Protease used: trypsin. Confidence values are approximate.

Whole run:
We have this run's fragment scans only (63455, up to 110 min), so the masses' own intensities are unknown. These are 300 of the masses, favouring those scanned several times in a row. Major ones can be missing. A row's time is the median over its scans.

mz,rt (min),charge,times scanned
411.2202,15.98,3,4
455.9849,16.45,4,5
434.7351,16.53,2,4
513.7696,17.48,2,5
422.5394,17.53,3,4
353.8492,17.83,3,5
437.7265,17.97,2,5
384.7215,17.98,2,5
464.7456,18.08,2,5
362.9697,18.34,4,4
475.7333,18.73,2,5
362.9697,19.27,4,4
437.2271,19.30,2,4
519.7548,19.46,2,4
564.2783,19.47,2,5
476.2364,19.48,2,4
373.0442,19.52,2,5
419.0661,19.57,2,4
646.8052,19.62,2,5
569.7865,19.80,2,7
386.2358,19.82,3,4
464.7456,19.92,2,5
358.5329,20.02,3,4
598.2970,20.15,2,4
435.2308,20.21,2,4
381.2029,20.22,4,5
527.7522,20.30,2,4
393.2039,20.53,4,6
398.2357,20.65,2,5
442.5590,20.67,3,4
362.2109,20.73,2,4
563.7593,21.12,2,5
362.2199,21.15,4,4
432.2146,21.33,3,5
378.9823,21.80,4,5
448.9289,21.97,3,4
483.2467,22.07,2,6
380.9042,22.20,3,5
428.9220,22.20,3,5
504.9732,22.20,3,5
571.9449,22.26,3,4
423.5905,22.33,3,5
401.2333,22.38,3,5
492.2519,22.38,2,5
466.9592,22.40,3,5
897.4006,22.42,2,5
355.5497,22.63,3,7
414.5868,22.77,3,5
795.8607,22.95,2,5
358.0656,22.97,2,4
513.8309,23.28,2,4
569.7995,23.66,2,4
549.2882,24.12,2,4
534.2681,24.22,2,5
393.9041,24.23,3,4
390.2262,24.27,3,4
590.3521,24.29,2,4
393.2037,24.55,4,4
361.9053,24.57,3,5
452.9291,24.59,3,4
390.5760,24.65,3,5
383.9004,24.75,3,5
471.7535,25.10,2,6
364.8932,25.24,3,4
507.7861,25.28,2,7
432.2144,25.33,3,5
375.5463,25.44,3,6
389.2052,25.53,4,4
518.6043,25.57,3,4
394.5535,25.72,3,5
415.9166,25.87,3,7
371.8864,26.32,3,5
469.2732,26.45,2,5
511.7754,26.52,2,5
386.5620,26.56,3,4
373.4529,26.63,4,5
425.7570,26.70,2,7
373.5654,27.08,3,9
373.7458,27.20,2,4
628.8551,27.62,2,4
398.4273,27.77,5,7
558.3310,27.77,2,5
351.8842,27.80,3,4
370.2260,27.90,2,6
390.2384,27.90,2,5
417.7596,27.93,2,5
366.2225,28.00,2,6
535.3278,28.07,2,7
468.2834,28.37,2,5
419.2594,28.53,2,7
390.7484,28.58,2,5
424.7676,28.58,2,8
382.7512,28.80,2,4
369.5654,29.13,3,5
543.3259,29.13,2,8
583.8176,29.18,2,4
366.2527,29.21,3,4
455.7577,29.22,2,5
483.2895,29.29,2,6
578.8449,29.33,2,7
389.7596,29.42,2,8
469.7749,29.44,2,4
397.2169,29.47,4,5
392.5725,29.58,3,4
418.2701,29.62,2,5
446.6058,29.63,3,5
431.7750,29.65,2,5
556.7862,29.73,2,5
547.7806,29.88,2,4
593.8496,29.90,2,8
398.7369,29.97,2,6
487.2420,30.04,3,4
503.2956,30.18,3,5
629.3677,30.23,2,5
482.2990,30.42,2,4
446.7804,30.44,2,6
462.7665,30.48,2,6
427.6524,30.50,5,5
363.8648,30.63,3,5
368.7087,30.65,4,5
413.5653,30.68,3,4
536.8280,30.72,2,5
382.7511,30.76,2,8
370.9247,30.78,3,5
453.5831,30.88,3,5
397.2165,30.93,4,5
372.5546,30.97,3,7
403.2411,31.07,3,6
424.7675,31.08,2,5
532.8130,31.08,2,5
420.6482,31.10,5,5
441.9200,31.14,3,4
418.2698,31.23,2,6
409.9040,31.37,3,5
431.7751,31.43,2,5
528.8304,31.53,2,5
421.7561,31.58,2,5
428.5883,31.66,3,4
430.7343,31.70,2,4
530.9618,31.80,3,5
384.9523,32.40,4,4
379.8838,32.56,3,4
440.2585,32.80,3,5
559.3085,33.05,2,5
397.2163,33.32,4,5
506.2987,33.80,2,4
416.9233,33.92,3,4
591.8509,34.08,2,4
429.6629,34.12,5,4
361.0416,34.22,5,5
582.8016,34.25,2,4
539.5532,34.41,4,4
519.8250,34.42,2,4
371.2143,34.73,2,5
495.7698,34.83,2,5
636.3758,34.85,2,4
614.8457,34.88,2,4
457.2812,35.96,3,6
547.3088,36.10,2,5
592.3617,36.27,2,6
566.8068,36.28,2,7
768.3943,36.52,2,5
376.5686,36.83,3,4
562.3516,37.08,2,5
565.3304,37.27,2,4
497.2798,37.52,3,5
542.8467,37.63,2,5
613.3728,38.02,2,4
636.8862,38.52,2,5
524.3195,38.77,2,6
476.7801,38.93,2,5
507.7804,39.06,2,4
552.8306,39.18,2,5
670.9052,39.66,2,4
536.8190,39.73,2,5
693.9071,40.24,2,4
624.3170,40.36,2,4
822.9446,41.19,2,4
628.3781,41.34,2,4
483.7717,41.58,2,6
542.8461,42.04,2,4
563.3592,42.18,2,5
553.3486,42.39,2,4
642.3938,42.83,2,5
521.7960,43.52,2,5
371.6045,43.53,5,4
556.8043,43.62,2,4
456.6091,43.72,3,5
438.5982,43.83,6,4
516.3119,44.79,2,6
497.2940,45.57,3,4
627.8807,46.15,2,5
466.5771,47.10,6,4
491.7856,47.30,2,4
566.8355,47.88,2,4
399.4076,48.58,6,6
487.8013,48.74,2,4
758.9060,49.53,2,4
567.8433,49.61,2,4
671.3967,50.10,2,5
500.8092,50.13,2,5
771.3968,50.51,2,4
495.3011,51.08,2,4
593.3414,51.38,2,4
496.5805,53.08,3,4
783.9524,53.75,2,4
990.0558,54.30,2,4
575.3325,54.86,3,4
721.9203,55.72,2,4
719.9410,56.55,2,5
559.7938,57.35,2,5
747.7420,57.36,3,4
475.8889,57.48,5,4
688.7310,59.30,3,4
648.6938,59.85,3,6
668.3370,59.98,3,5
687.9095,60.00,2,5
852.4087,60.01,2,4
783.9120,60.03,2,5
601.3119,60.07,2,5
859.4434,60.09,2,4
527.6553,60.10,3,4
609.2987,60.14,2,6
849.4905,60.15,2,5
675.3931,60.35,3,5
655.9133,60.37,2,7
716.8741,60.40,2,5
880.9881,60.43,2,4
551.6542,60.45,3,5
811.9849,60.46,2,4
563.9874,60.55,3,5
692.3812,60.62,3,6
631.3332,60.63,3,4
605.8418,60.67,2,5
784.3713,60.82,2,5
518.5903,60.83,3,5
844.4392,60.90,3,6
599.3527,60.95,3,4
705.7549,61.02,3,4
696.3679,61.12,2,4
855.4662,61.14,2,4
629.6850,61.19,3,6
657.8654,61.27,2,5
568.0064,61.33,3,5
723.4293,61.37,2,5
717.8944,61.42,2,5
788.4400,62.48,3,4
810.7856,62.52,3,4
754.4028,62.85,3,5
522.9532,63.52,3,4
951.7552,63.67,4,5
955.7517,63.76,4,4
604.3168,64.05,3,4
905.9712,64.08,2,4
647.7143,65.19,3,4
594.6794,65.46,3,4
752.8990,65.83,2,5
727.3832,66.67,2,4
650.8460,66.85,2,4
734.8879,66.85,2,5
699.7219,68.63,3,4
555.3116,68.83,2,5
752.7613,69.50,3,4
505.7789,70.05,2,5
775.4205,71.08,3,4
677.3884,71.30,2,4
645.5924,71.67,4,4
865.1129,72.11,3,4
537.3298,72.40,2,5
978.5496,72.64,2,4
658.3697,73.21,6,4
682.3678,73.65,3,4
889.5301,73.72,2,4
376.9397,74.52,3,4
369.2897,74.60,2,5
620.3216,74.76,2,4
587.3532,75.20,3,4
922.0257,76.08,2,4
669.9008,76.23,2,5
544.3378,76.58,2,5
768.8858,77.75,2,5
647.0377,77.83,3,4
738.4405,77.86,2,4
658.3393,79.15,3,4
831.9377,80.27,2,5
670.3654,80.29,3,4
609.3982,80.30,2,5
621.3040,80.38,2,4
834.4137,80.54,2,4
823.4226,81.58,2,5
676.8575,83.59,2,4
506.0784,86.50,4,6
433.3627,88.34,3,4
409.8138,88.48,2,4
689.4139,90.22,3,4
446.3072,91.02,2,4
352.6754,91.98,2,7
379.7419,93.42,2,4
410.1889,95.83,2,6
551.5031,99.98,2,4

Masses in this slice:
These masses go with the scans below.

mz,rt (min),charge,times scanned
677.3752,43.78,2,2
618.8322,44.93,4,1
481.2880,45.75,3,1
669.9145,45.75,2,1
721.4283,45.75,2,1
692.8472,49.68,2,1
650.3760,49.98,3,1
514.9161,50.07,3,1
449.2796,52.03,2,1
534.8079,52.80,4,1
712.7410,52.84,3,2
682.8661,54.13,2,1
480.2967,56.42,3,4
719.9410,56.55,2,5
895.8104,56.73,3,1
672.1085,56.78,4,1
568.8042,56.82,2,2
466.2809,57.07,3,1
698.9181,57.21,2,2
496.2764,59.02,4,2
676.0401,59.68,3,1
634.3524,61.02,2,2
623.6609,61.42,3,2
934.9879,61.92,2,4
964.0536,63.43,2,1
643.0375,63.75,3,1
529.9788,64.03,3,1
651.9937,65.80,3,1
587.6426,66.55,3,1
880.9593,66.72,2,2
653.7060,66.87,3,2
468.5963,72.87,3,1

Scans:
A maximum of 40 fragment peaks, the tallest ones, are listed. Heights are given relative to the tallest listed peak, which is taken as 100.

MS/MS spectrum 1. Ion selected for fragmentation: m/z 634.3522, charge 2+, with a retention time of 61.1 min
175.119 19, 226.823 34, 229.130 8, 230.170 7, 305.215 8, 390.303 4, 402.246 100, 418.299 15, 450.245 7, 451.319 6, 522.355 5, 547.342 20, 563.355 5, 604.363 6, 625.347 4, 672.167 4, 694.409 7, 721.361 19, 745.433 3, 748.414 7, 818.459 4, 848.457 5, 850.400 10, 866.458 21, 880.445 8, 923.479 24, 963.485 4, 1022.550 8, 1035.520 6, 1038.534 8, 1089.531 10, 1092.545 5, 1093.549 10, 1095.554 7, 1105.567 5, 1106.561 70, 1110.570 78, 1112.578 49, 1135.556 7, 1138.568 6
Best candidate: [+304.2071]-LEFGDGVAR
Assignment confidence: high
Fragment ions: y1 = 175.119 | y2-NH3 = 229.130 | tag ion = 305.215 | a1 = 390.303 | y4 = 402.246 | b1 = 418.299 | b2 = 547.342 | p-H2O 2+ = 625.347 | b3 = 694.409 | y7 = 721.361 | y8 = 850.400 | b5 = 866.458 | b6 = 923.479 | b7 = 1022.550

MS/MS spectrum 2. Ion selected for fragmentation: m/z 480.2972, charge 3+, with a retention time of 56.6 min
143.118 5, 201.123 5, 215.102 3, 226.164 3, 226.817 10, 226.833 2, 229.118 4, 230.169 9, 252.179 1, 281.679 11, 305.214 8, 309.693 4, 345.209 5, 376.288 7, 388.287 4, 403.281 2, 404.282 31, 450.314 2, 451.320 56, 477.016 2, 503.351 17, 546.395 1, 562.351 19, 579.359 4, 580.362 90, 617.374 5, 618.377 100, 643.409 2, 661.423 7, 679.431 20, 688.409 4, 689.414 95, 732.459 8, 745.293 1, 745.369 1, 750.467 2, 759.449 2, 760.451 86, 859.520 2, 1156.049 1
Best candidate: [+304.2071]-VVDAAVEK[+304.2071]
Assignment confidence: high
Fragment ions: int. VE-CO = 201.123 | int. VD = 215.102 | y1 2+ = 226.164 | int. VE = 229.118 | y2-H2O 2+ = 281.679 | tag ion = 305.214 | a1 = 376.288 | b1 = 404.282 | y1 = 451.320 | b2 = 503.351 | y2-H2O = 562.351 | y2 = 580.362 | b3 = 618.377 | y3-H2O = 661.423 | y3 = 679.431 | b4 = 689.414 | y4-H2O = 732.459 | y4 = 750.467 | b5 = 760.451 | b6 = 859.520

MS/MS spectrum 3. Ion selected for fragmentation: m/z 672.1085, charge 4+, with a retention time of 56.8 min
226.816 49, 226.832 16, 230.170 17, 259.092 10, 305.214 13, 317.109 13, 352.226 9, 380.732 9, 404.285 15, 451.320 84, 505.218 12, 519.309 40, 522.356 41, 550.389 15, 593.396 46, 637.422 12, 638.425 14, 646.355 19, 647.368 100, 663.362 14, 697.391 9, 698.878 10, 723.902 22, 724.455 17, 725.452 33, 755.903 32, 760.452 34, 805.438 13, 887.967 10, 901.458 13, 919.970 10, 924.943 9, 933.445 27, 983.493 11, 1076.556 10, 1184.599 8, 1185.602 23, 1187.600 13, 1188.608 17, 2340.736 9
Best candidate: [+304.2071]-VDQLSNDVNAM[+15.9949]RSDVQAAK[+304.2071]
Assignment confidence: high
Fragment ions: tag ion = 305.214 | int. SND = 317.109 | b1 = 404.285 | y1 = 451.320 | b2 = 519.309 | y2 = 522.356 | y3 = 593.396 | b3 = 647.368 | y9 2+ = 663.362 | y10 2+ = 698.878 | y11-CH4SO 2+ = 723.902 | y11 2+ = 755.903 | b4 = 760.452 | y12 2+ = 805.438 | y14-CH4SO 2+ = 887.967 | y14 2+ = 919.970 | b14-NH3 2+ = 924.943 | b14 2+ = 933.445 | b7 = 1076.556

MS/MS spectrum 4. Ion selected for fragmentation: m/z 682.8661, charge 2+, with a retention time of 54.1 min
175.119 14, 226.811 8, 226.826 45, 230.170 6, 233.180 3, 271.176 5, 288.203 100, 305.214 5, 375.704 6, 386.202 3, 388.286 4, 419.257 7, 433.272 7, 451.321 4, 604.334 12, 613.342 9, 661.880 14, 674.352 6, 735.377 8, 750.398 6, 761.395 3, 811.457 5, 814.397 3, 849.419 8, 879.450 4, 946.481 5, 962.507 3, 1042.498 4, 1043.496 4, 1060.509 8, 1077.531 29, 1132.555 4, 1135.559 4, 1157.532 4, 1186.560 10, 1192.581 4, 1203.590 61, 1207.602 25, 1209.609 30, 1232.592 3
Best candidate: [+304.2071]-NGQMNLDLR
Assignment confidence: high
Fragment ions: y1 = 175.119 | y2-NH3 = 271.176 | y2 = 288.203 | tag ion = 305.214 | y3-NH3 = 386.202 | b1 = 419.257 | b3 = 604.334 | p-NH3 2+ = 674.352 | b4 = 735.377 | y6 = 761.395 | b5 = 849.419 | y8 = 946.481 | b6 = 962.507 | b7-NH3 = 1060.509 | b7 = 1077.531

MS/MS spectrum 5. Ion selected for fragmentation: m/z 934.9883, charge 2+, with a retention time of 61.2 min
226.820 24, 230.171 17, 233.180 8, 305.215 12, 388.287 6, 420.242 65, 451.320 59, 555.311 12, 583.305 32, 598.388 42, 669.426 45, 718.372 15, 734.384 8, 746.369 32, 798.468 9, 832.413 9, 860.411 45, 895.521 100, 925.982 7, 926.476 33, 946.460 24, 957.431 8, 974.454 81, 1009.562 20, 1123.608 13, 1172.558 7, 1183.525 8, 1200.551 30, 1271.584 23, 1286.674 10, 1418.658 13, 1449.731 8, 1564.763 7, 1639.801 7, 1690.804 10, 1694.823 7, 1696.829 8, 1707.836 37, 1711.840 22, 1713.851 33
Best candidate: [+304.2071]-DYYNNPEAFK[+304.2071]
Assignment confidence: high
Fragment ions: tag ion = 305.215 | b1 = 420.242 | y1 = 451.320 | a2 = 555.311 | b2 = 583.305 | y2 = 598.388 | y3 = 669.426 | a3 = 718.372 | b3 = 746.369 | y4 = 798.468 | a4 = 832.413 | b4 = 860.411 | y5 = 895.521 | p-H2O 2+ = 925.982 | p-NH3 2+ = 926.476 | a5 = 946.460 | b5-NH3 = 957.431 | b5 = 974.454 | y6 = 1009.562 | y7 = 1123.608 | a7 = 1172.558 | b7-NH3 = 1183.525 | b7 = 1200.551 | b8 = 1271.584 | y8 = 1286.674 | b9 = 1418.658 | y9 = 1449.731

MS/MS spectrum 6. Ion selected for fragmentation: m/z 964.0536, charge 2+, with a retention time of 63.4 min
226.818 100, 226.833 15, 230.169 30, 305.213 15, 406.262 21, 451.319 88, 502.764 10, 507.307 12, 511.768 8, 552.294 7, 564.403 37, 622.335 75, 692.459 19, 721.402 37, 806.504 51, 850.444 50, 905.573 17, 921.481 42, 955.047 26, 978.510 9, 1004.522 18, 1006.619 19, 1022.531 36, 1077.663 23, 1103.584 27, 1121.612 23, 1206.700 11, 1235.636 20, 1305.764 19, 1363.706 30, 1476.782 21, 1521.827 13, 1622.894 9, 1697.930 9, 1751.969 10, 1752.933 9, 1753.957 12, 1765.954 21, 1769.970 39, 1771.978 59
Best candidate: [+304.2071]-TTDVEATVNQIK[+304.2071]
Assignment confidence: high
Fragment ions: tag ion = 305.213 | b1 = 406.262 | y1 = 451.319 | b2 = 507.307 | y2 = 564.403 | b3 = 622.335 | y3 = 692.459 | b4 = 721.402 | y4 = 806.504 | b5 = 850.444 | y5 = 905.573 | b6 = 921.481 | p-H2O 2+ = 955.047 | b7-H2O = 1004.522 | y6 = 1006.619 | b7 = 1022.531 | y7 = 1077.663 | b8-H2O = 1103.584 | y8 = 1206.700 | b9 = 1235.636 | y9 = 1305.764 | b10 = 1363.706 | b11 = 1476.782 | y11 = 1521.827

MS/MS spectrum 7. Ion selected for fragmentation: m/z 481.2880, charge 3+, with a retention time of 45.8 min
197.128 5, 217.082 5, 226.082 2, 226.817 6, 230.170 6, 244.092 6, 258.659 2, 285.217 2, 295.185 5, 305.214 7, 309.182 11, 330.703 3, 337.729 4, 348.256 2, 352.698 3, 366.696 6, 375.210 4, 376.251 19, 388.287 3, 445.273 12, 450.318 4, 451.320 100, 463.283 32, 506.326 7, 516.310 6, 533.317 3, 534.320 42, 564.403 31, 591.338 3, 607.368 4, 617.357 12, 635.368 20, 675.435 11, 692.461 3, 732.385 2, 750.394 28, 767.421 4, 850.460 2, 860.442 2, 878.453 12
Best candidate: [+304.2071]-ASATDQLK[+304.2071]
Assignment confidence: high
Fragment ions: int. TD = 217.082 | int. DQ = 244.092 | tag ion = 305.214 | a1 = 348.256 | b1 = 376.251 | b2-H2O = 445.273 | y1 = 451.320 | b2 = 463.283 | a3 = 506.326 | b3-H2O = 516.310 | b3 = 534.320 | y2 = 564.403 | a4 = 607.368 | b4-H2O = 617.357 | b4 = 635.368 | y3-NH3 = 675.435 | y3 = 692.461 | b5-H2O = 732.385 | b5 = 750.394 | a6 = 850.460 | b6-H2O = 860.442 | b6 = 878.453

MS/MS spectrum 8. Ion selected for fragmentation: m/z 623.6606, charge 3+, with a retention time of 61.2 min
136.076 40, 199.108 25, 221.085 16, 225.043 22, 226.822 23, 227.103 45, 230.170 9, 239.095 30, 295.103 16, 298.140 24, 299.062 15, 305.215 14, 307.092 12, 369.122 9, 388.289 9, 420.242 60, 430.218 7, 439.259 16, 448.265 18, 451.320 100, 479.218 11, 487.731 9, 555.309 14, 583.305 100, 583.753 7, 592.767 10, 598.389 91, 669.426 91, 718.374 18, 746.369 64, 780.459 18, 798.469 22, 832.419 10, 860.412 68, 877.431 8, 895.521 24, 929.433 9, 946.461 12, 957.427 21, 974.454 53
Same neutral mass as scan 5, in a different charge state and at about the same time. The peaks in common include scan 5's b3, b4, b5, y1, y2, y3, y4 and y5.
Best candidate: [+304.2071]-DYYNNPEAFK[+304.2071]
Assignment confidence: high
Fragment ions: Y immonium = 136.076 | int. PE-CO = 199.108 | int. PE = 227.103 | int. PEA = 298.140 | tag ion = 305.215 | b1 = 420.242 | y5-H2O 2+ = 439.259 | y5 2+ = 448.265 | y1 = 451.320 | a2 = 555.309 | b2 = 583.305 | y2 = 598.389 | y3 = 669.426 | a3 = 718.374 | b3 = 746.369 | y4-H2O = 780.459 | y4 = 798.469 | a4 = 832.419 | b4 = 860.412 | y5 = 895.521 | a5 = 946.461 | b5-NH3 = 957.427 | b5 = 974.454

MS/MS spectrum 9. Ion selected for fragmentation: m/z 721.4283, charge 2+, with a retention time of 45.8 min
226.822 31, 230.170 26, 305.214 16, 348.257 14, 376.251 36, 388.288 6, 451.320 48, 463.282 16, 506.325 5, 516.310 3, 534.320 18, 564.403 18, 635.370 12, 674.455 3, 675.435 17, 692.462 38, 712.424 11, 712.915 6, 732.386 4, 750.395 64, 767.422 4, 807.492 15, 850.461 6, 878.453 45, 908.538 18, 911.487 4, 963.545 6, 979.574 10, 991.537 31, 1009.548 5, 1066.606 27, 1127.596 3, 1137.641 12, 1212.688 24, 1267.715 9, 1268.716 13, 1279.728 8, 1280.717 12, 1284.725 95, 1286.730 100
The same neutral mass as scan 7, in a different charge state and at about the same time. Recurring here: that scan's b2, b3, b4, b5, b6, y1, y2 and y3.
Best candidate: [+304.2071]-ASATDQLK[+304.2071]
Assignment confidence: high
Fragment ions: tag ion = 305.214 | a1 = 348.257 | b1 = 376.251 | y1 = 451.320 | b2 = 463.282 | a3 = 506.325 | b3-H2O = 516.310 | b3 = 534.320 | y2 = 564.403 | b4 = 635.370 | y3-H2O = 674.455 | y3-NH3 = 675.435 | y3 = 692.462 | p-H2O 2+ = 712.424 | p-NH3 2+ = 712.915 | b5-H2O = 732.386 | b5 = 750.395 | y4 = 807.492 | a6 = 850.461 | b6 = 878.453 | y5 = 908.538 | a7 = 963.545 | y6 = 979.574 | b7 = 991.537 | y7 = 1066.606

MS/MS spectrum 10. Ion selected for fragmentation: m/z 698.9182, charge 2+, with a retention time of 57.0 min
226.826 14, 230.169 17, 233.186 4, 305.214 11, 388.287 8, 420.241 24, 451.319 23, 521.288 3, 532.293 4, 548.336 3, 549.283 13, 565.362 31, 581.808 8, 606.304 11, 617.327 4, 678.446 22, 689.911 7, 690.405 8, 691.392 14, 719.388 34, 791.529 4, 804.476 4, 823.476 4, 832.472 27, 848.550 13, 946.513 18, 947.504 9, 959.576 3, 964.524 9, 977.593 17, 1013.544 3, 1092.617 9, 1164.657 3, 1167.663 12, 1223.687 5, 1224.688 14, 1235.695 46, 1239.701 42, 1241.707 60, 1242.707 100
Best candidate: [+304.2071]-DEGLLNK[+304.2071]
Assignment confidence: high
Fragment ions: tag ion = 305.214 | b1 = 420.241 | y1 = 451.319 | a2 = 521.288 | y2-NH3 = 548.336 | b2 = 549.283 | y2 = 565.362 | b3 = 606.304 | y3 = 678.446 | p-H2O 2+ = 689.911 | p-NH3 2+ = 690.405 | a4 = 691.392 | b4 = 719.388 | y4 = 791.529 | a5 = 804.476 | b5 = 832.472 | y5 = 848.550 | b6 = 946.513 | y6-H2O = 959.576 | y6 = 977.593

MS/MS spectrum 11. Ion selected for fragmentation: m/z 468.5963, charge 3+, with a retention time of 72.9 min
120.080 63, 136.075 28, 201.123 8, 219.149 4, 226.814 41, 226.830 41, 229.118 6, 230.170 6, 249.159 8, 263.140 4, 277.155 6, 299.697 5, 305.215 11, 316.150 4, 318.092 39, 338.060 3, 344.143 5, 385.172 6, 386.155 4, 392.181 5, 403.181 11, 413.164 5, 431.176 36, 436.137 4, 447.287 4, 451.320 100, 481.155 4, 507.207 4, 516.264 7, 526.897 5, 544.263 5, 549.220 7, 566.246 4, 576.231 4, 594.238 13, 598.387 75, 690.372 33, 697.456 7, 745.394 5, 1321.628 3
Best candidate: ISDDLYVFK[+304.2071]
Assignment confidence: high
Fragment ions: F immonium = 120.080 | Y immonium = 136.075 | b2 = 201.123 | int. DL = 229.118 | int. LY-CO = 249.159 | int. YV = 263.140 | int. LY = 277.155 | y2 2+ = 299.697 | tag ion = 305.215 | b3 = 316.150 | int. SDD = 318.092 | int. DDL = 344.143 | int. DLY = 392.181 | a4 = 403.181 | b4-H2O = 413.164 | b4 = 431.176 | y1 = 451.320 | int. DDLY = 507.207 | a5 = 516.264 | b5 = 544.263 | y2 = 598.387 | y3 = 697.456

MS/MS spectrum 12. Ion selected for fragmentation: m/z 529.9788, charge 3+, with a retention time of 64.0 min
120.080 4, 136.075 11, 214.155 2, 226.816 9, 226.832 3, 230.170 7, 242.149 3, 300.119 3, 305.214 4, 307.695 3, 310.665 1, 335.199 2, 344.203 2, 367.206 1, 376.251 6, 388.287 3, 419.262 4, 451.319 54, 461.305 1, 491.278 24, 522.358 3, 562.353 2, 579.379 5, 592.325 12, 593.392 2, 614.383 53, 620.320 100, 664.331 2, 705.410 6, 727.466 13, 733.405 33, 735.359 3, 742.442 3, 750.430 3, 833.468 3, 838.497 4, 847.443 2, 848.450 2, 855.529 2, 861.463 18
Best candidate: [+304.2071]-ADEIQIYK[+304.2071]
Assignment confidence: high
Fragment ions: Y immonium = 136.075 | int. IQ-CO = 214.155 | int. IQ = 242.149 | tag ion = 305.214 | y2 2+ = 307.695 | b1 = 376.251 | y1 = 451.319 | b2 = 491.278 | a3 = 592.325 | y2 = 614.383 | b3 = 620.320 | a4 = 705.410 | y3 = 727.466 | b4 = 733.405 | a5 = 833.468 | y4-NH3 = 838.497 | y4 = 855.529 | b5 = 861.463

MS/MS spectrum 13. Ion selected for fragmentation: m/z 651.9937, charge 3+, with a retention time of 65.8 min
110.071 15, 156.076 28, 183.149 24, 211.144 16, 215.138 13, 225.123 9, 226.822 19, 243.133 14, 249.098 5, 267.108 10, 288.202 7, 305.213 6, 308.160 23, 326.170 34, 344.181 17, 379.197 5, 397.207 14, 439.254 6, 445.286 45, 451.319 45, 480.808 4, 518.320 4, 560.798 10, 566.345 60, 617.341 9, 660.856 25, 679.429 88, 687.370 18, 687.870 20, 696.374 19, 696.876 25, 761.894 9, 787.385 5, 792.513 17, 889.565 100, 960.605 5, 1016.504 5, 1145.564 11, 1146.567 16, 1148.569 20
Best candidate: [+304.2071]-RISNEESISAMFEH
Assignment confidence: fairly high
Fragment ions: H immonium = 110.071 | y1 = 156.076 | y2-H2O = 267.108 | tag ion = 305.213 | b7 2+ = 560.798 | b8 2+ = 617.341 | b9 2+ = 660.856 | b10-H2O 2+ = 687.370 | b10-H2O 2+ M+1 = 687.870 | b10 2+ = 696.374 | b10 2+ M+1 = 696.876 | b11 2+ = 761.894

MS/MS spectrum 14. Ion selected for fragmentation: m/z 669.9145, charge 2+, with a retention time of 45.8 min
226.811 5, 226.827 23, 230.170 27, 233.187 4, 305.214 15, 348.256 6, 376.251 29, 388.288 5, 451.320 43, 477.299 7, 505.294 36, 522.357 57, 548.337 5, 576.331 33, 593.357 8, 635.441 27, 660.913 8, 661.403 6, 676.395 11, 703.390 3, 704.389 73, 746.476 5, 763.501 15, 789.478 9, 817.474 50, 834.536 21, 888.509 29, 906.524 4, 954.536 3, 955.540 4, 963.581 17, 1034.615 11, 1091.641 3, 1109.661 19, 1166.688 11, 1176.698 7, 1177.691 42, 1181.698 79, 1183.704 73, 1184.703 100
Best candidate: [+304.2071]-AEAQIAK[+304.2071]
Assignment confidence: high
Fragment ions: tag ion = 305.214 | a1 = 348.256 | b1 = 376.251 | y1 = 451.320 | a2 = 477.299 | b2 = 505.294 | y2 = 522.357 | a3 = 548.337 | b3 = 576.331 | y3 = 635.441 | p-H2O 2+ = 660.913 | p-NH3 2+ = 661.403 | a4 = 676.395 | b4 = 704.389 | y4-NH3 = 746.476 | y4 = 763.501 | a5 = 789.478 | b5 = 817.474 | y5 = 834.536 | b6 = 888.509 | y6 = 963.581

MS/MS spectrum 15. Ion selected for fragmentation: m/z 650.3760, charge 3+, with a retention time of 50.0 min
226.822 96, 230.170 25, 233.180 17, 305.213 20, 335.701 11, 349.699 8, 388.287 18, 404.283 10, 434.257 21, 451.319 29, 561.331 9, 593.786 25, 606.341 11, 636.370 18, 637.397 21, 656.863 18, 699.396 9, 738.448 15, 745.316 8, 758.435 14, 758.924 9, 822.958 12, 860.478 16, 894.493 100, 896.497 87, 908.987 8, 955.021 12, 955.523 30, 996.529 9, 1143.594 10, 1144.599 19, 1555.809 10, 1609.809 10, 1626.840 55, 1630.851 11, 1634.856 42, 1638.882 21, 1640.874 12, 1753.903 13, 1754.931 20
Best candidate: [+304.2071]-ESK[+304.2071]EETWK[+304.2071]
Assignment confidence: high
Fragment ions: tag ion = 305.213 | b1 = 434.257 | y1 = 451.319 | b5 2+ = 606.341 | y2 = 637.397 | b6 2+ = 656.863 | y3 = 738.448 | y7 2+ = 758.435 | y5 = 996.529

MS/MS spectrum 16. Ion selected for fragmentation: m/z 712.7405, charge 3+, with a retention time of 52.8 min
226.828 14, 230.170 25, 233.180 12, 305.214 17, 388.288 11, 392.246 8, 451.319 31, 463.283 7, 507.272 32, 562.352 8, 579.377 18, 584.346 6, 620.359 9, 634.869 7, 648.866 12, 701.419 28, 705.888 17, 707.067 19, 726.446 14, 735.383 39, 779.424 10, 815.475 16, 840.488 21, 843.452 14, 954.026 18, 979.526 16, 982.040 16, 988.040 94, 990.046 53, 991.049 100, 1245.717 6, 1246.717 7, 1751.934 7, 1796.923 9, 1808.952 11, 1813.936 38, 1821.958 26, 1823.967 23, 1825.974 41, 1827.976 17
Best candidate: [+304.2071]-SDIDK[+304.2071]ENFQK[+304.2071]
Assignment confidence: high
Fragment ions: tag ion = 305.214 | b1 = 392.246 | y1 = 451.319 | b2 = 507.272 | y2-NH3 = 562.352 | y2 = 579.377 | b5 2+ = 584.346 | b3 = 620.359 | b6 2+ = 648.866 | y6 2+ = 701.419 | b7 2+ = 705.888 | p-NH3 3+ = 707.067 | y3 = 726.446 | b4 = 735.383 | b8 2+ = 779.424 | y8 2+ = 815.475 | y4 = 840.488 | b9 2+ = 843.452

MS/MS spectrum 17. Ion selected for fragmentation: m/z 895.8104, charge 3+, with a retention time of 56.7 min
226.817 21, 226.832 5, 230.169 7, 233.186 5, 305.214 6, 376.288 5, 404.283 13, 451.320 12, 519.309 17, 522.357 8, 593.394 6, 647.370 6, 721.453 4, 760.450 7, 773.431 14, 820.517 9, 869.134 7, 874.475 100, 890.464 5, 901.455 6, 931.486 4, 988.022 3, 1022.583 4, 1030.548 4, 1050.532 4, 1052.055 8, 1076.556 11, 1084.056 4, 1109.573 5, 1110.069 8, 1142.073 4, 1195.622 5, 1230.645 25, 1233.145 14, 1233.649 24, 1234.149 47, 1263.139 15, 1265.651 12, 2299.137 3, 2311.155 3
The same neutral mass as scan 3, at another charge and at about the same time. Recurring here: scan 3's b1, b2, b3, b4, b7, y1, y2 and y3.
Best candidate: [+304.2071]-VDQLSNDVNAM[+15.9949]RSDVQAAK[+304.2071]
Assignment confidence: high
Fragment ions: tag ion = 305.214 | a1 = 376.288 | b1 = 404.283 | y1 = 451.320 | b2 = 519.309 | y2 = 522.357 | y3 = 593.394 | b3 = 647.370 | y4 = 721.453 | b4 = 760.450 | y5 = 820.517 | p-CH4SO 3+ = 874.475 | y7 = 1022.583 | y17-CH4SO 2+ = 1052.055 | b7 = 1076.556 | y17 2+ = 1084.056

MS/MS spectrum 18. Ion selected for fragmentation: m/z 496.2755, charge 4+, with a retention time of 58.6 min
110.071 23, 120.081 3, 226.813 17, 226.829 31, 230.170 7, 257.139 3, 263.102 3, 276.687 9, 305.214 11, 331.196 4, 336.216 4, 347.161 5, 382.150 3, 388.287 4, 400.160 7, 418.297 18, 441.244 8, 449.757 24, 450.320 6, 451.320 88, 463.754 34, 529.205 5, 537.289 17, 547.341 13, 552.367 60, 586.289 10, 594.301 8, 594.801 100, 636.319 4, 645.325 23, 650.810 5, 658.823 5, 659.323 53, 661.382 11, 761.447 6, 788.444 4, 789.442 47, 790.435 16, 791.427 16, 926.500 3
Best candidate: [+304.2071]-LENQHFDEITK[+304.2071]
Assignment confidence: high
Fragment ions: H immonium = 110.071 | F immonium = 120.081 | int. FD = 263.102 | y2 2+ = 276.687 | tag ion = 305.214 | int. HFD = 400.160 | b1 = 418.297 | y8 3+ = 441.244 | y1 = 451.320 | b5 2+ = 463.754 | int. HFDE = 529.205 | b6 2+ = 537.289 | b2 = 547.341 | y2 = 552.367 | b7-NH3 2+ = 586.289 | b7 2+ = 594.801 | b8-NH3 2+ = 650.810 | b8 2+ = 659.323 | b3 = 661.382 | a4 = 761.447 | b4 = 789.442 | b5 = 926.500

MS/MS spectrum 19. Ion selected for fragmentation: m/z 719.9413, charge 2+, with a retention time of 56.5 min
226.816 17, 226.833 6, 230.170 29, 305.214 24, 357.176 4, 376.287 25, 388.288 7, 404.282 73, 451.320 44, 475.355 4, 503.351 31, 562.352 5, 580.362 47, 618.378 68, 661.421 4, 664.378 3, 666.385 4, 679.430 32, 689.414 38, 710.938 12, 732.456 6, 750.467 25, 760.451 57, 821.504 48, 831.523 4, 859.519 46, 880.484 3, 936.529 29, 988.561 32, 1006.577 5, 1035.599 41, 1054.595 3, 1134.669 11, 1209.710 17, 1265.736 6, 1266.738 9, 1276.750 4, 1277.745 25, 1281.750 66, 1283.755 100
The same neutral mass as scan 2, at another charge and at about the same time. Recurring here: scan 2's b3, b4, b5, b6, y1, y2, y3 and y4.
Best candidate: [+304.2071]-VVDAAVEK[+304.2071]
Assignment confidence: high
Fragment ions: tag ion = 305.214 | int. VDAA = 357.176 | a1 = 376.287 | b1 = 404.282 | y1 = 451.320 | a2 = 475.355 | b2 = 503.351 | y2-H2O = 562.352 | y2 = 580.362 | b3 = 618.378 | y3-H2O = 661.421 | y3 = 679.430 | b4 = 689.414 | p-H2O 2+ = 710.938 | y4-H2O = 732.456 | y4 = 750.467 | b5 = 760.451 | y5 = 821.504 | a6 = 831.523 | b6 = 859.519 | y6 = 936.529 | b7 = 988.561 | y7 = 1035.599

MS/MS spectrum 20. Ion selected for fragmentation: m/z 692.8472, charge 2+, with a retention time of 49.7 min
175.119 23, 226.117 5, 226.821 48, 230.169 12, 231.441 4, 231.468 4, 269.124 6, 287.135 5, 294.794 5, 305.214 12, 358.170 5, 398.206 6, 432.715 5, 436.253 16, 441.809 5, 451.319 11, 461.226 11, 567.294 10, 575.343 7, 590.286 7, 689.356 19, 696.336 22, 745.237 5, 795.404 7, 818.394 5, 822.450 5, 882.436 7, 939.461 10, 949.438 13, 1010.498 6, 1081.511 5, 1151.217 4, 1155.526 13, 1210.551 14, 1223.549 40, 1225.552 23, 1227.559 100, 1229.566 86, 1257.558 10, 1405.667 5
Best candidate: [+304.2071]-MMEVSGAAER
Assignment confidence: high
Fragment ions: y1 = 175.119 | y2-NH3 = 287.135 | tag ion = 305.214 | y3-NH3 = 358.170 | b1 = 436.253 | b2 = 567.294 | y6 = 590.286 | y7 = 689.356 | b3 = 696.336 | b4 = 795.404 | y8 = 818.394 | b5 = 882.436 | b6 = 939.461 | y9 = 949.438 | b7 = 1010.498

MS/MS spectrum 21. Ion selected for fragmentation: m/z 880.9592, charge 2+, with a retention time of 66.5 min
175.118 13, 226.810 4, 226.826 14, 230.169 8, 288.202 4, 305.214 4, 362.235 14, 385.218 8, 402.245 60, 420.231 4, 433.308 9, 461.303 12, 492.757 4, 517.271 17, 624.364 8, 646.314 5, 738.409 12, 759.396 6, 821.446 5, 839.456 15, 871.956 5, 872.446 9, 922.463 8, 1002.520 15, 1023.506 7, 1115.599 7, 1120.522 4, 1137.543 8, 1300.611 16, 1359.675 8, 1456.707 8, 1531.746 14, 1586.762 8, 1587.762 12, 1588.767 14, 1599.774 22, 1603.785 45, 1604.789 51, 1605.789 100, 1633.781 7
Best candidate: [+304.2071]-GVYNTYIEDNLR
Assignment confidence: high
Fragment ions: y1 = 175.118 | y2 = 288.202 | tag ion = 305.214 | b1 = 362.235 | y3-NH3 = 385.218 | y3 = 402.245 | a2 = 433.308 | b2 = 461.303 | y4 = 517.271 | b3 = 624.364 | y5 = 646.314 | b4 = 738.409 | y6 = 759.396 | b5-H2O = 821.446 | b5 = 839.456 | p-H2O 2+ = 871.956 | p-NH3 2+ = 872.446 | y7 = 922.463 | b6 = 1002.520 | y8 = 1023.506 | b7 = 1115.599 | y9-NH3 = 1120.522 | y9 = 1137.543 | y10 = 1300.611 | b9 = 1359.675

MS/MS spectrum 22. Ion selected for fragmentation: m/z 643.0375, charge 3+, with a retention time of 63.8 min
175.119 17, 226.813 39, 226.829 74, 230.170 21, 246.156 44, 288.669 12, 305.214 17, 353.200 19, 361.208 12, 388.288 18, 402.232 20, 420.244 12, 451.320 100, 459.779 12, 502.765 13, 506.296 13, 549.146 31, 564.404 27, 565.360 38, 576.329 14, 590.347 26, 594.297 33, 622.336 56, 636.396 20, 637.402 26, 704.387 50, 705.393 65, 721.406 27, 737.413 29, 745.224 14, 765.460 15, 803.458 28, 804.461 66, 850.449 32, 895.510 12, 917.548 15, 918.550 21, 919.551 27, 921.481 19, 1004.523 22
The same neutral mass as scan 6, at another charge and at about the same time. The peaks in common include that scan's b3, b4, b5, b6, y1 and y2.
Best candidate: [+304.2071]-TTDVEATVNQIK[+304.2071]
Assignment confidence: high
Fragment ions: tag ion = 305.214 | y1 = 451.320 | y2 = 564.404 | b3 = 622.336 | b4 = 721.406 | b5 = 850.449 | b6 = 921.481 | b7-H2O = 1004.523

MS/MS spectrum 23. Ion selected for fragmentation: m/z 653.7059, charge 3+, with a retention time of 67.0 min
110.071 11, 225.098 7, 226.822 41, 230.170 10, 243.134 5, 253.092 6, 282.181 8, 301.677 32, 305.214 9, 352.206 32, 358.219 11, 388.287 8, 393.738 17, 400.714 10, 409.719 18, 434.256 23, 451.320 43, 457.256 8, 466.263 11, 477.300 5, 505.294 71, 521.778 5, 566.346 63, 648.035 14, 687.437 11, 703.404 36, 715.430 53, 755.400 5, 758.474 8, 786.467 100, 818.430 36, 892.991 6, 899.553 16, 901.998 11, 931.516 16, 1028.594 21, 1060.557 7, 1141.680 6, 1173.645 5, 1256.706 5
Best candidate: [+304.2071]-EAPLAIELDHDK[+304.2071]
Assignment confidence: high
Fragment ions: H immonium = 110.071 | int. DH-CO = 225.098 | int. IE = 243.134 | int. DH = 253.092 | int. APL = 282.181 | tag ion = 305.214 | y3 2+ = 352.206 | y4-H2O 2+ = 400.714 | y4 2+ = 409.719 | b1 = 434.256 | y1 = 451.320 | y5-H2O 2+ = 457.256 | y5 2+ = 466.263 | a2 = 477.300 | b2 = 505.294 | y6-H2O 2+ = 521.778 | y2 = 566.346 | p-NH3 3+ = 648.035 | a4 = 687.437 | y3 = 703.404 | b4 = 715.430 | a5 = 758.474 | b5 = 786.467 | y4 = 818.430 | b6 = 899.553 | y5 = 931.516 | b7 = 1028.594 | y6 = 1060.557 | b8 = 1141.680 | y7 = 1173.645 | b9 = 1256.706

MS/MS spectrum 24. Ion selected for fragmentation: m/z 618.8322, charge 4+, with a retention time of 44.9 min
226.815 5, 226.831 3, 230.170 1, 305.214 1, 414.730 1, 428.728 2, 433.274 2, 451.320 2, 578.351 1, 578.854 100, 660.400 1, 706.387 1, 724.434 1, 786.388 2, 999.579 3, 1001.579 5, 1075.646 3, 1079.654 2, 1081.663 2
Best candidate: [+304.2071]-QAVGIQGSGPVNSQNRPAMTR
Assignment confidence: low
Fragment ions: tag ion = 305.214 | b1 = 433.274 | b4 = 660.400 | y15 2+ = 786.388

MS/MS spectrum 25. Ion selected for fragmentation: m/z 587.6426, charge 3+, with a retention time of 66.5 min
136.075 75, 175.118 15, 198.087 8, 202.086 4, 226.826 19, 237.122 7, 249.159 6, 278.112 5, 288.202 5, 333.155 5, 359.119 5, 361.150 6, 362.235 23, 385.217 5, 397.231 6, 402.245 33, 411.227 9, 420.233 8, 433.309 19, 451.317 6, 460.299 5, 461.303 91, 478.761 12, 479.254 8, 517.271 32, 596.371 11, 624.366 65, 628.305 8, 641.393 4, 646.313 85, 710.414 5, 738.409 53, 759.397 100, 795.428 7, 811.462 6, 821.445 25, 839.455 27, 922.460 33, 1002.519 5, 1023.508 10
The same neutral mass as scan 21, in a different charge state and at about the same time. The peaks in common include that scan's y1, y2, y3, y4, y5, y6, y7 and y8.
Best candidate: [+304.2071]-GVYNTYIEDNLR
Assignment confidence: high
Fragment ions: Y immonium = 136.075 | y1 = 175.118 | int. YN = 278.112 | y2 = 288.202 | int. EDN = 359.119 | b1 = 362.235 | y3-NH3 = 385.217 | y3 = 402.245 | a2 = 433.309 | b2 = 461.303 | y4 = 517.271 | a3 = 596.371 | b3 = 624.366 | y5-H2O = 628.305 | y5 = 646.313 | a4 = 710.414 | b4 = 738.409 | y6 = 759.397 | a5 = 811.462 | b5-H2O = 821.445 | b5 = 839.455 | y7 = 922.460 | b6 = 1002.519 | y8 = 1023.508

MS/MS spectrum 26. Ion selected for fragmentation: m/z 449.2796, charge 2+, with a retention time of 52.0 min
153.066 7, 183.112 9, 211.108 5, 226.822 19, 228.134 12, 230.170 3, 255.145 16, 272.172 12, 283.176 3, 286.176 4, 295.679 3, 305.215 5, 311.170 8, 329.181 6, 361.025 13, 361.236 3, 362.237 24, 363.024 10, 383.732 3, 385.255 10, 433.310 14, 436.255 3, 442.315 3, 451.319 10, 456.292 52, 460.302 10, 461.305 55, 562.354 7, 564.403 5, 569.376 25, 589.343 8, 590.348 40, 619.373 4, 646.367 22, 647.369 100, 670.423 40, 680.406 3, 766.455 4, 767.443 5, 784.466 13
Best candidate: LNTLALPR
Assignment confidence: high
Fragment ions: b2-NH3 = 211.108 | b2 = 228.134 | y2-NH3 = 255.145 | y2 = 272.172 | int. TLA = 286.176 | b3-H2O = 311.170 | b3 = 329.181 | y7-H2O 2+ = 383.732 | y3 = 385.255 | y4 = 456.292 | y5 = 569.376 | y6 = 670.423 | y7-H2O = 766.455 | y7-NH3 = 767.443 | y7 = 784.466

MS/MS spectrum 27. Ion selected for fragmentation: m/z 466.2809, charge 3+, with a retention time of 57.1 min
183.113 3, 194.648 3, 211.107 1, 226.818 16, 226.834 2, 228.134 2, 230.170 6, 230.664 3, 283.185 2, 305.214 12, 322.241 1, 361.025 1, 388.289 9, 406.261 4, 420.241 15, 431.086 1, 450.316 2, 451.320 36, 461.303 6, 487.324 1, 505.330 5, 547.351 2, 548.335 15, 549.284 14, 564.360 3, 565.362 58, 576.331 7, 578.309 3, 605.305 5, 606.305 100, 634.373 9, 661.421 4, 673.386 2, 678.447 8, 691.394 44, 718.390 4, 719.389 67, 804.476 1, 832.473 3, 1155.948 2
Same neutral mass as scan 10, in a different charge state and at about the same time. The peaks in common include that scan's b1, b2, b3, b4, b5, y1, y2 and y3.
Best candidate: [+304.2071]-DEGLLNK[+304.2071]
Assignment confidence: high
Fragment ions: int. LN = 228.134 | y2 2+ = 283.185 | tag ion = 305.214 | b1 = 420.241 | y1 = 451.320 | y2-H2O = 547.351 | y2-NH3 = 548.335 | b2 = 549.284 | y2 = 565.362 | a3 = 578.309 | b3 = 606.305 | y3-NH3 = 661.421 | y3 = 678.447 | a4 = 691.394 | b4 = 719.389 | a5 = 804.476 | b5 = 832.473

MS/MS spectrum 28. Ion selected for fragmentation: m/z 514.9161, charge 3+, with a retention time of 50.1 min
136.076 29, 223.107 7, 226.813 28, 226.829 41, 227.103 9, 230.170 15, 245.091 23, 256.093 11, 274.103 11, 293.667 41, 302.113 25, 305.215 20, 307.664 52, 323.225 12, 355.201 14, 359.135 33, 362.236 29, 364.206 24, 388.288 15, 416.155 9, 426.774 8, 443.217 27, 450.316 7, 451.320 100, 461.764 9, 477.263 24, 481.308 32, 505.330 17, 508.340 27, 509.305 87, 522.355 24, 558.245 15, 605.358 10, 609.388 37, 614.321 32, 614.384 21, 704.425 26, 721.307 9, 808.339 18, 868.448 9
Best candidate: [+304.2071]-GFPESYDMHR
Assignment confidence: fairly high
Fragment ions: Y immonium = 136.076 | tag ion = 305.215 | b1 = 362.236 | y3 = 443.217 | a2 = 481.308 | b2 = 509.305 | y4 = 558.245 | y5 = 721.307 | y6 = 808.339

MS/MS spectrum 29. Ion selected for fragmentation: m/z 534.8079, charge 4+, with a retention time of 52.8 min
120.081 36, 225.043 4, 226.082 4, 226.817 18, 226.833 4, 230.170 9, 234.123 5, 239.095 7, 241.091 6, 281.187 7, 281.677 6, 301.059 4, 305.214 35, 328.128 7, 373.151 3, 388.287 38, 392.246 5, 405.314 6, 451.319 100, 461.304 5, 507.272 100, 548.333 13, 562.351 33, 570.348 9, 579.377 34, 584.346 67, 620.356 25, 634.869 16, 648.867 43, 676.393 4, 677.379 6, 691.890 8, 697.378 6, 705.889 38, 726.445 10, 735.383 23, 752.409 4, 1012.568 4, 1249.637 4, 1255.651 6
The same neutral mass as scan 16, at another charge and at about the same time. The peaks in common include scan 16's b3, b4, b5 2+, b6 2+, b7 2+, y1, y2 and y3.
Best candidate: [+304.2071]-SDIDK[+304.2071]ENFQK[+304.2071]
Assignment confidence: high
Fragment ions: F immonium = 120.081 | y2-NH3 2+ = 281.677 | tag ion = 305.214 | b1 = 392.246 | y1 = 451.319 | b2 = 507.272 | int. DK[+304.2071] = 548.333 | y2-NH3 = 562.351 | y2 = 579.377 | b5 2+ = 584.346 | b3 = 620.356 | b6 2+ = 648.867 | int. K[+304.2071]EN = 676.393 | int. DK[+304.2071]E = 677.379 | b7-NH3 2+ = 697.378 | b7 2+ = 705.889 | y3 = 726.445 | b4 = 735.383

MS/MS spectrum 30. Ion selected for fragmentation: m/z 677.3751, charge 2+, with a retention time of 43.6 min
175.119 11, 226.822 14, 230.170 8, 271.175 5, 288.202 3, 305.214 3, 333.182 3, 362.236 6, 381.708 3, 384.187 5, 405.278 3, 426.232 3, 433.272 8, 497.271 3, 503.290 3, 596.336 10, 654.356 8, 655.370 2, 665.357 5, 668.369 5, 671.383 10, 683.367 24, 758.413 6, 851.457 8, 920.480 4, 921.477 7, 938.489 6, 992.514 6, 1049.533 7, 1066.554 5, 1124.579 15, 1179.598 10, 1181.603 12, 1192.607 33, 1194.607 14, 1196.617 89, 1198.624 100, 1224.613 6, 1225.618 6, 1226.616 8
Best candidate: [+304.2071]-GAYSPASQIR
Assignment confidence: high
Fragment ions: y1 = 175.119 | y2-NH3 = 271.175 | y2 = 288.202 | tag ion = 305.214 | b1 = 362.236 | int. PASQ = 384.187 | a2 = 405.278 | b2 = 433.272 | int. PASQI = 497.271 | y4 = 503.290 | b3 = 596.336 | y6-NH3 = 654.356 | a4 = 655.370 | b4-H2O = 665.357 | p-H2O 2+ = 668.369 | y6 = 671.383 | b4 = 683.367 | y7 = 758.413 | b6 = 851.457 | b7-H2O = 920.480 | y8 = 921.477 | b7 = 938.489 | y9 = 992.514 | b8 = 1066.554

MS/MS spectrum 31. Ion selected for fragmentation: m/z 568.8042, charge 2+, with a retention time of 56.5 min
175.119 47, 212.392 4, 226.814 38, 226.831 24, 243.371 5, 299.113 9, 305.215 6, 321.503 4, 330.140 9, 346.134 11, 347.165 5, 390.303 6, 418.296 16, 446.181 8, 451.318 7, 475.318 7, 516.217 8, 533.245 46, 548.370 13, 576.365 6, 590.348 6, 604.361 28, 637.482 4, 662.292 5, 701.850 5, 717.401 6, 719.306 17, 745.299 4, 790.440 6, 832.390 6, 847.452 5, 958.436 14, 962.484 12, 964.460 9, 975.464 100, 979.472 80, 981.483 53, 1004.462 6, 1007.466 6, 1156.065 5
Best candidate: [+304.2071]-LGEWGDR
Assignment confidence: high
Fragment ions: y1 = 175.119 | tag ion = 305.215 | y3-NH3 = 330.140 | y3 = 347.165 | a1 = 390.303 | b1 = 418.296 | b2 = 475.318 | y4-NH3 = 516.217 | y4 = 533.245 | a3 = 576.365 | b3 = 604.361 | y5 = 662.292 | y6 = 719.306 | b4 = 790.440 | b5 = 847.452 | b6 = 962.484

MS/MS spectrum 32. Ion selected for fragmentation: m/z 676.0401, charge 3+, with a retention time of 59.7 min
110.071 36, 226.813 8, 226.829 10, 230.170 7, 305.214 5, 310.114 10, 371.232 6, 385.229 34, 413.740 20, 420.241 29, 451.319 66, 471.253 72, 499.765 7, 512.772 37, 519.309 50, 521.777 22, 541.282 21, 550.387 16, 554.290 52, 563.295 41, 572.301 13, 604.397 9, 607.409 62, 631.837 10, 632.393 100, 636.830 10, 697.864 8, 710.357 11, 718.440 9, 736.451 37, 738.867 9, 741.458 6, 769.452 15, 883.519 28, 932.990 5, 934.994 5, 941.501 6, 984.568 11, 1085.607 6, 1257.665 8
Best candidate: [+304.2071]-DVIHGDTTFEGVK[+304.2071]
Assignment confidence: high
Fragment ions: H immonium = 110.071 | tag ion = 305.214 | int. HGD = 310.114 | b4 2+ = 385.229 | b5 2+ = 413.740 | b1 = 420.241 | y1 = 451.319 | b6 2+ = 471.253 | b7-H2O 2+ = 512.772 | b2 = 519.309 | b7 2+ = 521.777 | y2 = 550.387 | b8-H2O 2+ = 563.295 | b8 2+ = 572.301 | a3 = 604.397 | y3 = 607.409 | b3 = 632.393 | b9-H2O 2+ = 636.830 | y10 2+ = 697.864 | b10 2+ = 710.357 | y4-H2O = 718.440 | y4 = 736.451 | b11 2+ = 738.867 | a4 = 741.458 | b4 = 769.452 | y5 = 883.519 | b6 = 941.501 | y6 = 984.568 | y7 = 1085.607 | y9 = 1257.665

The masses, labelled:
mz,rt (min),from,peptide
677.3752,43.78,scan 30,[+304.2071]-GAYSPASQIR
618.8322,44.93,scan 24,[+304.2071]-QAVGIQGSGPVNSQNRPAMTR (uncertain)
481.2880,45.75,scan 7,[+304.2071]-ASATDQLK[+304.2071]
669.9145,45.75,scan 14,[+304.2071]-AEAQIAK[+304.2071]
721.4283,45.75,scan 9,[+304.2071]-ASATDQLK[+304.2071]
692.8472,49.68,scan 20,[+304.2071]-MMEVSGAAER
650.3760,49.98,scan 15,[+304.2071]-ESK[+304.2071]EETWK[+304.2071]
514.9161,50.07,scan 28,[+304.2071]-GFPESYDMHR
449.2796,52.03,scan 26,LNTLALPR
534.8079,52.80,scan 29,[+304.2071]-SDIDK[+304.2071]ENFQK[+304.2071]
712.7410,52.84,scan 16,[+304.2071]-SDIDK[+304.2071]ENFQK[+304.2071]
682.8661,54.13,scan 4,[+304.2071]-NGQMNLDLR
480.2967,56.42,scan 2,[+304.2071]-VVDAAVEK[+304.2071]
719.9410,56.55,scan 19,[+304.2071]-VVDAAVEK[+304.2071]
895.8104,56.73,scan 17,[+304.2071]-VDQLSNDVNAM[+15.9949]RSDVQAAK[+304.2071]
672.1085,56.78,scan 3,[+304.2071]-VDQLSNDVNAM[+15.9949]RSDVQAAK[+304.2071]
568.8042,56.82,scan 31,[+304.2071]-LGEWGDR
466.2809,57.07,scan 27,[+304.2071]-DEGLLNK[+304.2071]
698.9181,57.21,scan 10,[+304.2071]-DEGLLNK[+304.2071]
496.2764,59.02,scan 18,[+304.2071]-LENQHFDEITK[+304.2071]
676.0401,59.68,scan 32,[+304.2071]-DVIHGDTTFEGVK[+304.2071]
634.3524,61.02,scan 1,[+304.2071]-LEFGDGVAR
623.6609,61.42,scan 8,[+304.2071]-DYYNNPEAFK[+304.2071]
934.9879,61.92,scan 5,[+304.2071]-DYYNNPEAFK[+304.2071]
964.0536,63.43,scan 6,[+304.2071]-TTDVEATVNQIK[+304.2071]
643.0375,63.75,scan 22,[+304.2071]-TTDVEATVNQIK[+304.2071]
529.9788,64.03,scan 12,[+304.2071]-ADEIQIYK[+304.2071]
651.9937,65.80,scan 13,[+304.2071]-RISNEESISAMFEH
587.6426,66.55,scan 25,[+304.2071]-GVYNTYIEDNLR
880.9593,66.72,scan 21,[+304.2071]-GVYNTYIEDNLR
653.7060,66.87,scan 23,[+304.2071]-EAPLAIELDHDK[+304.2071]
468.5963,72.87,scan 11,ISDDLYVFK[+304.2071]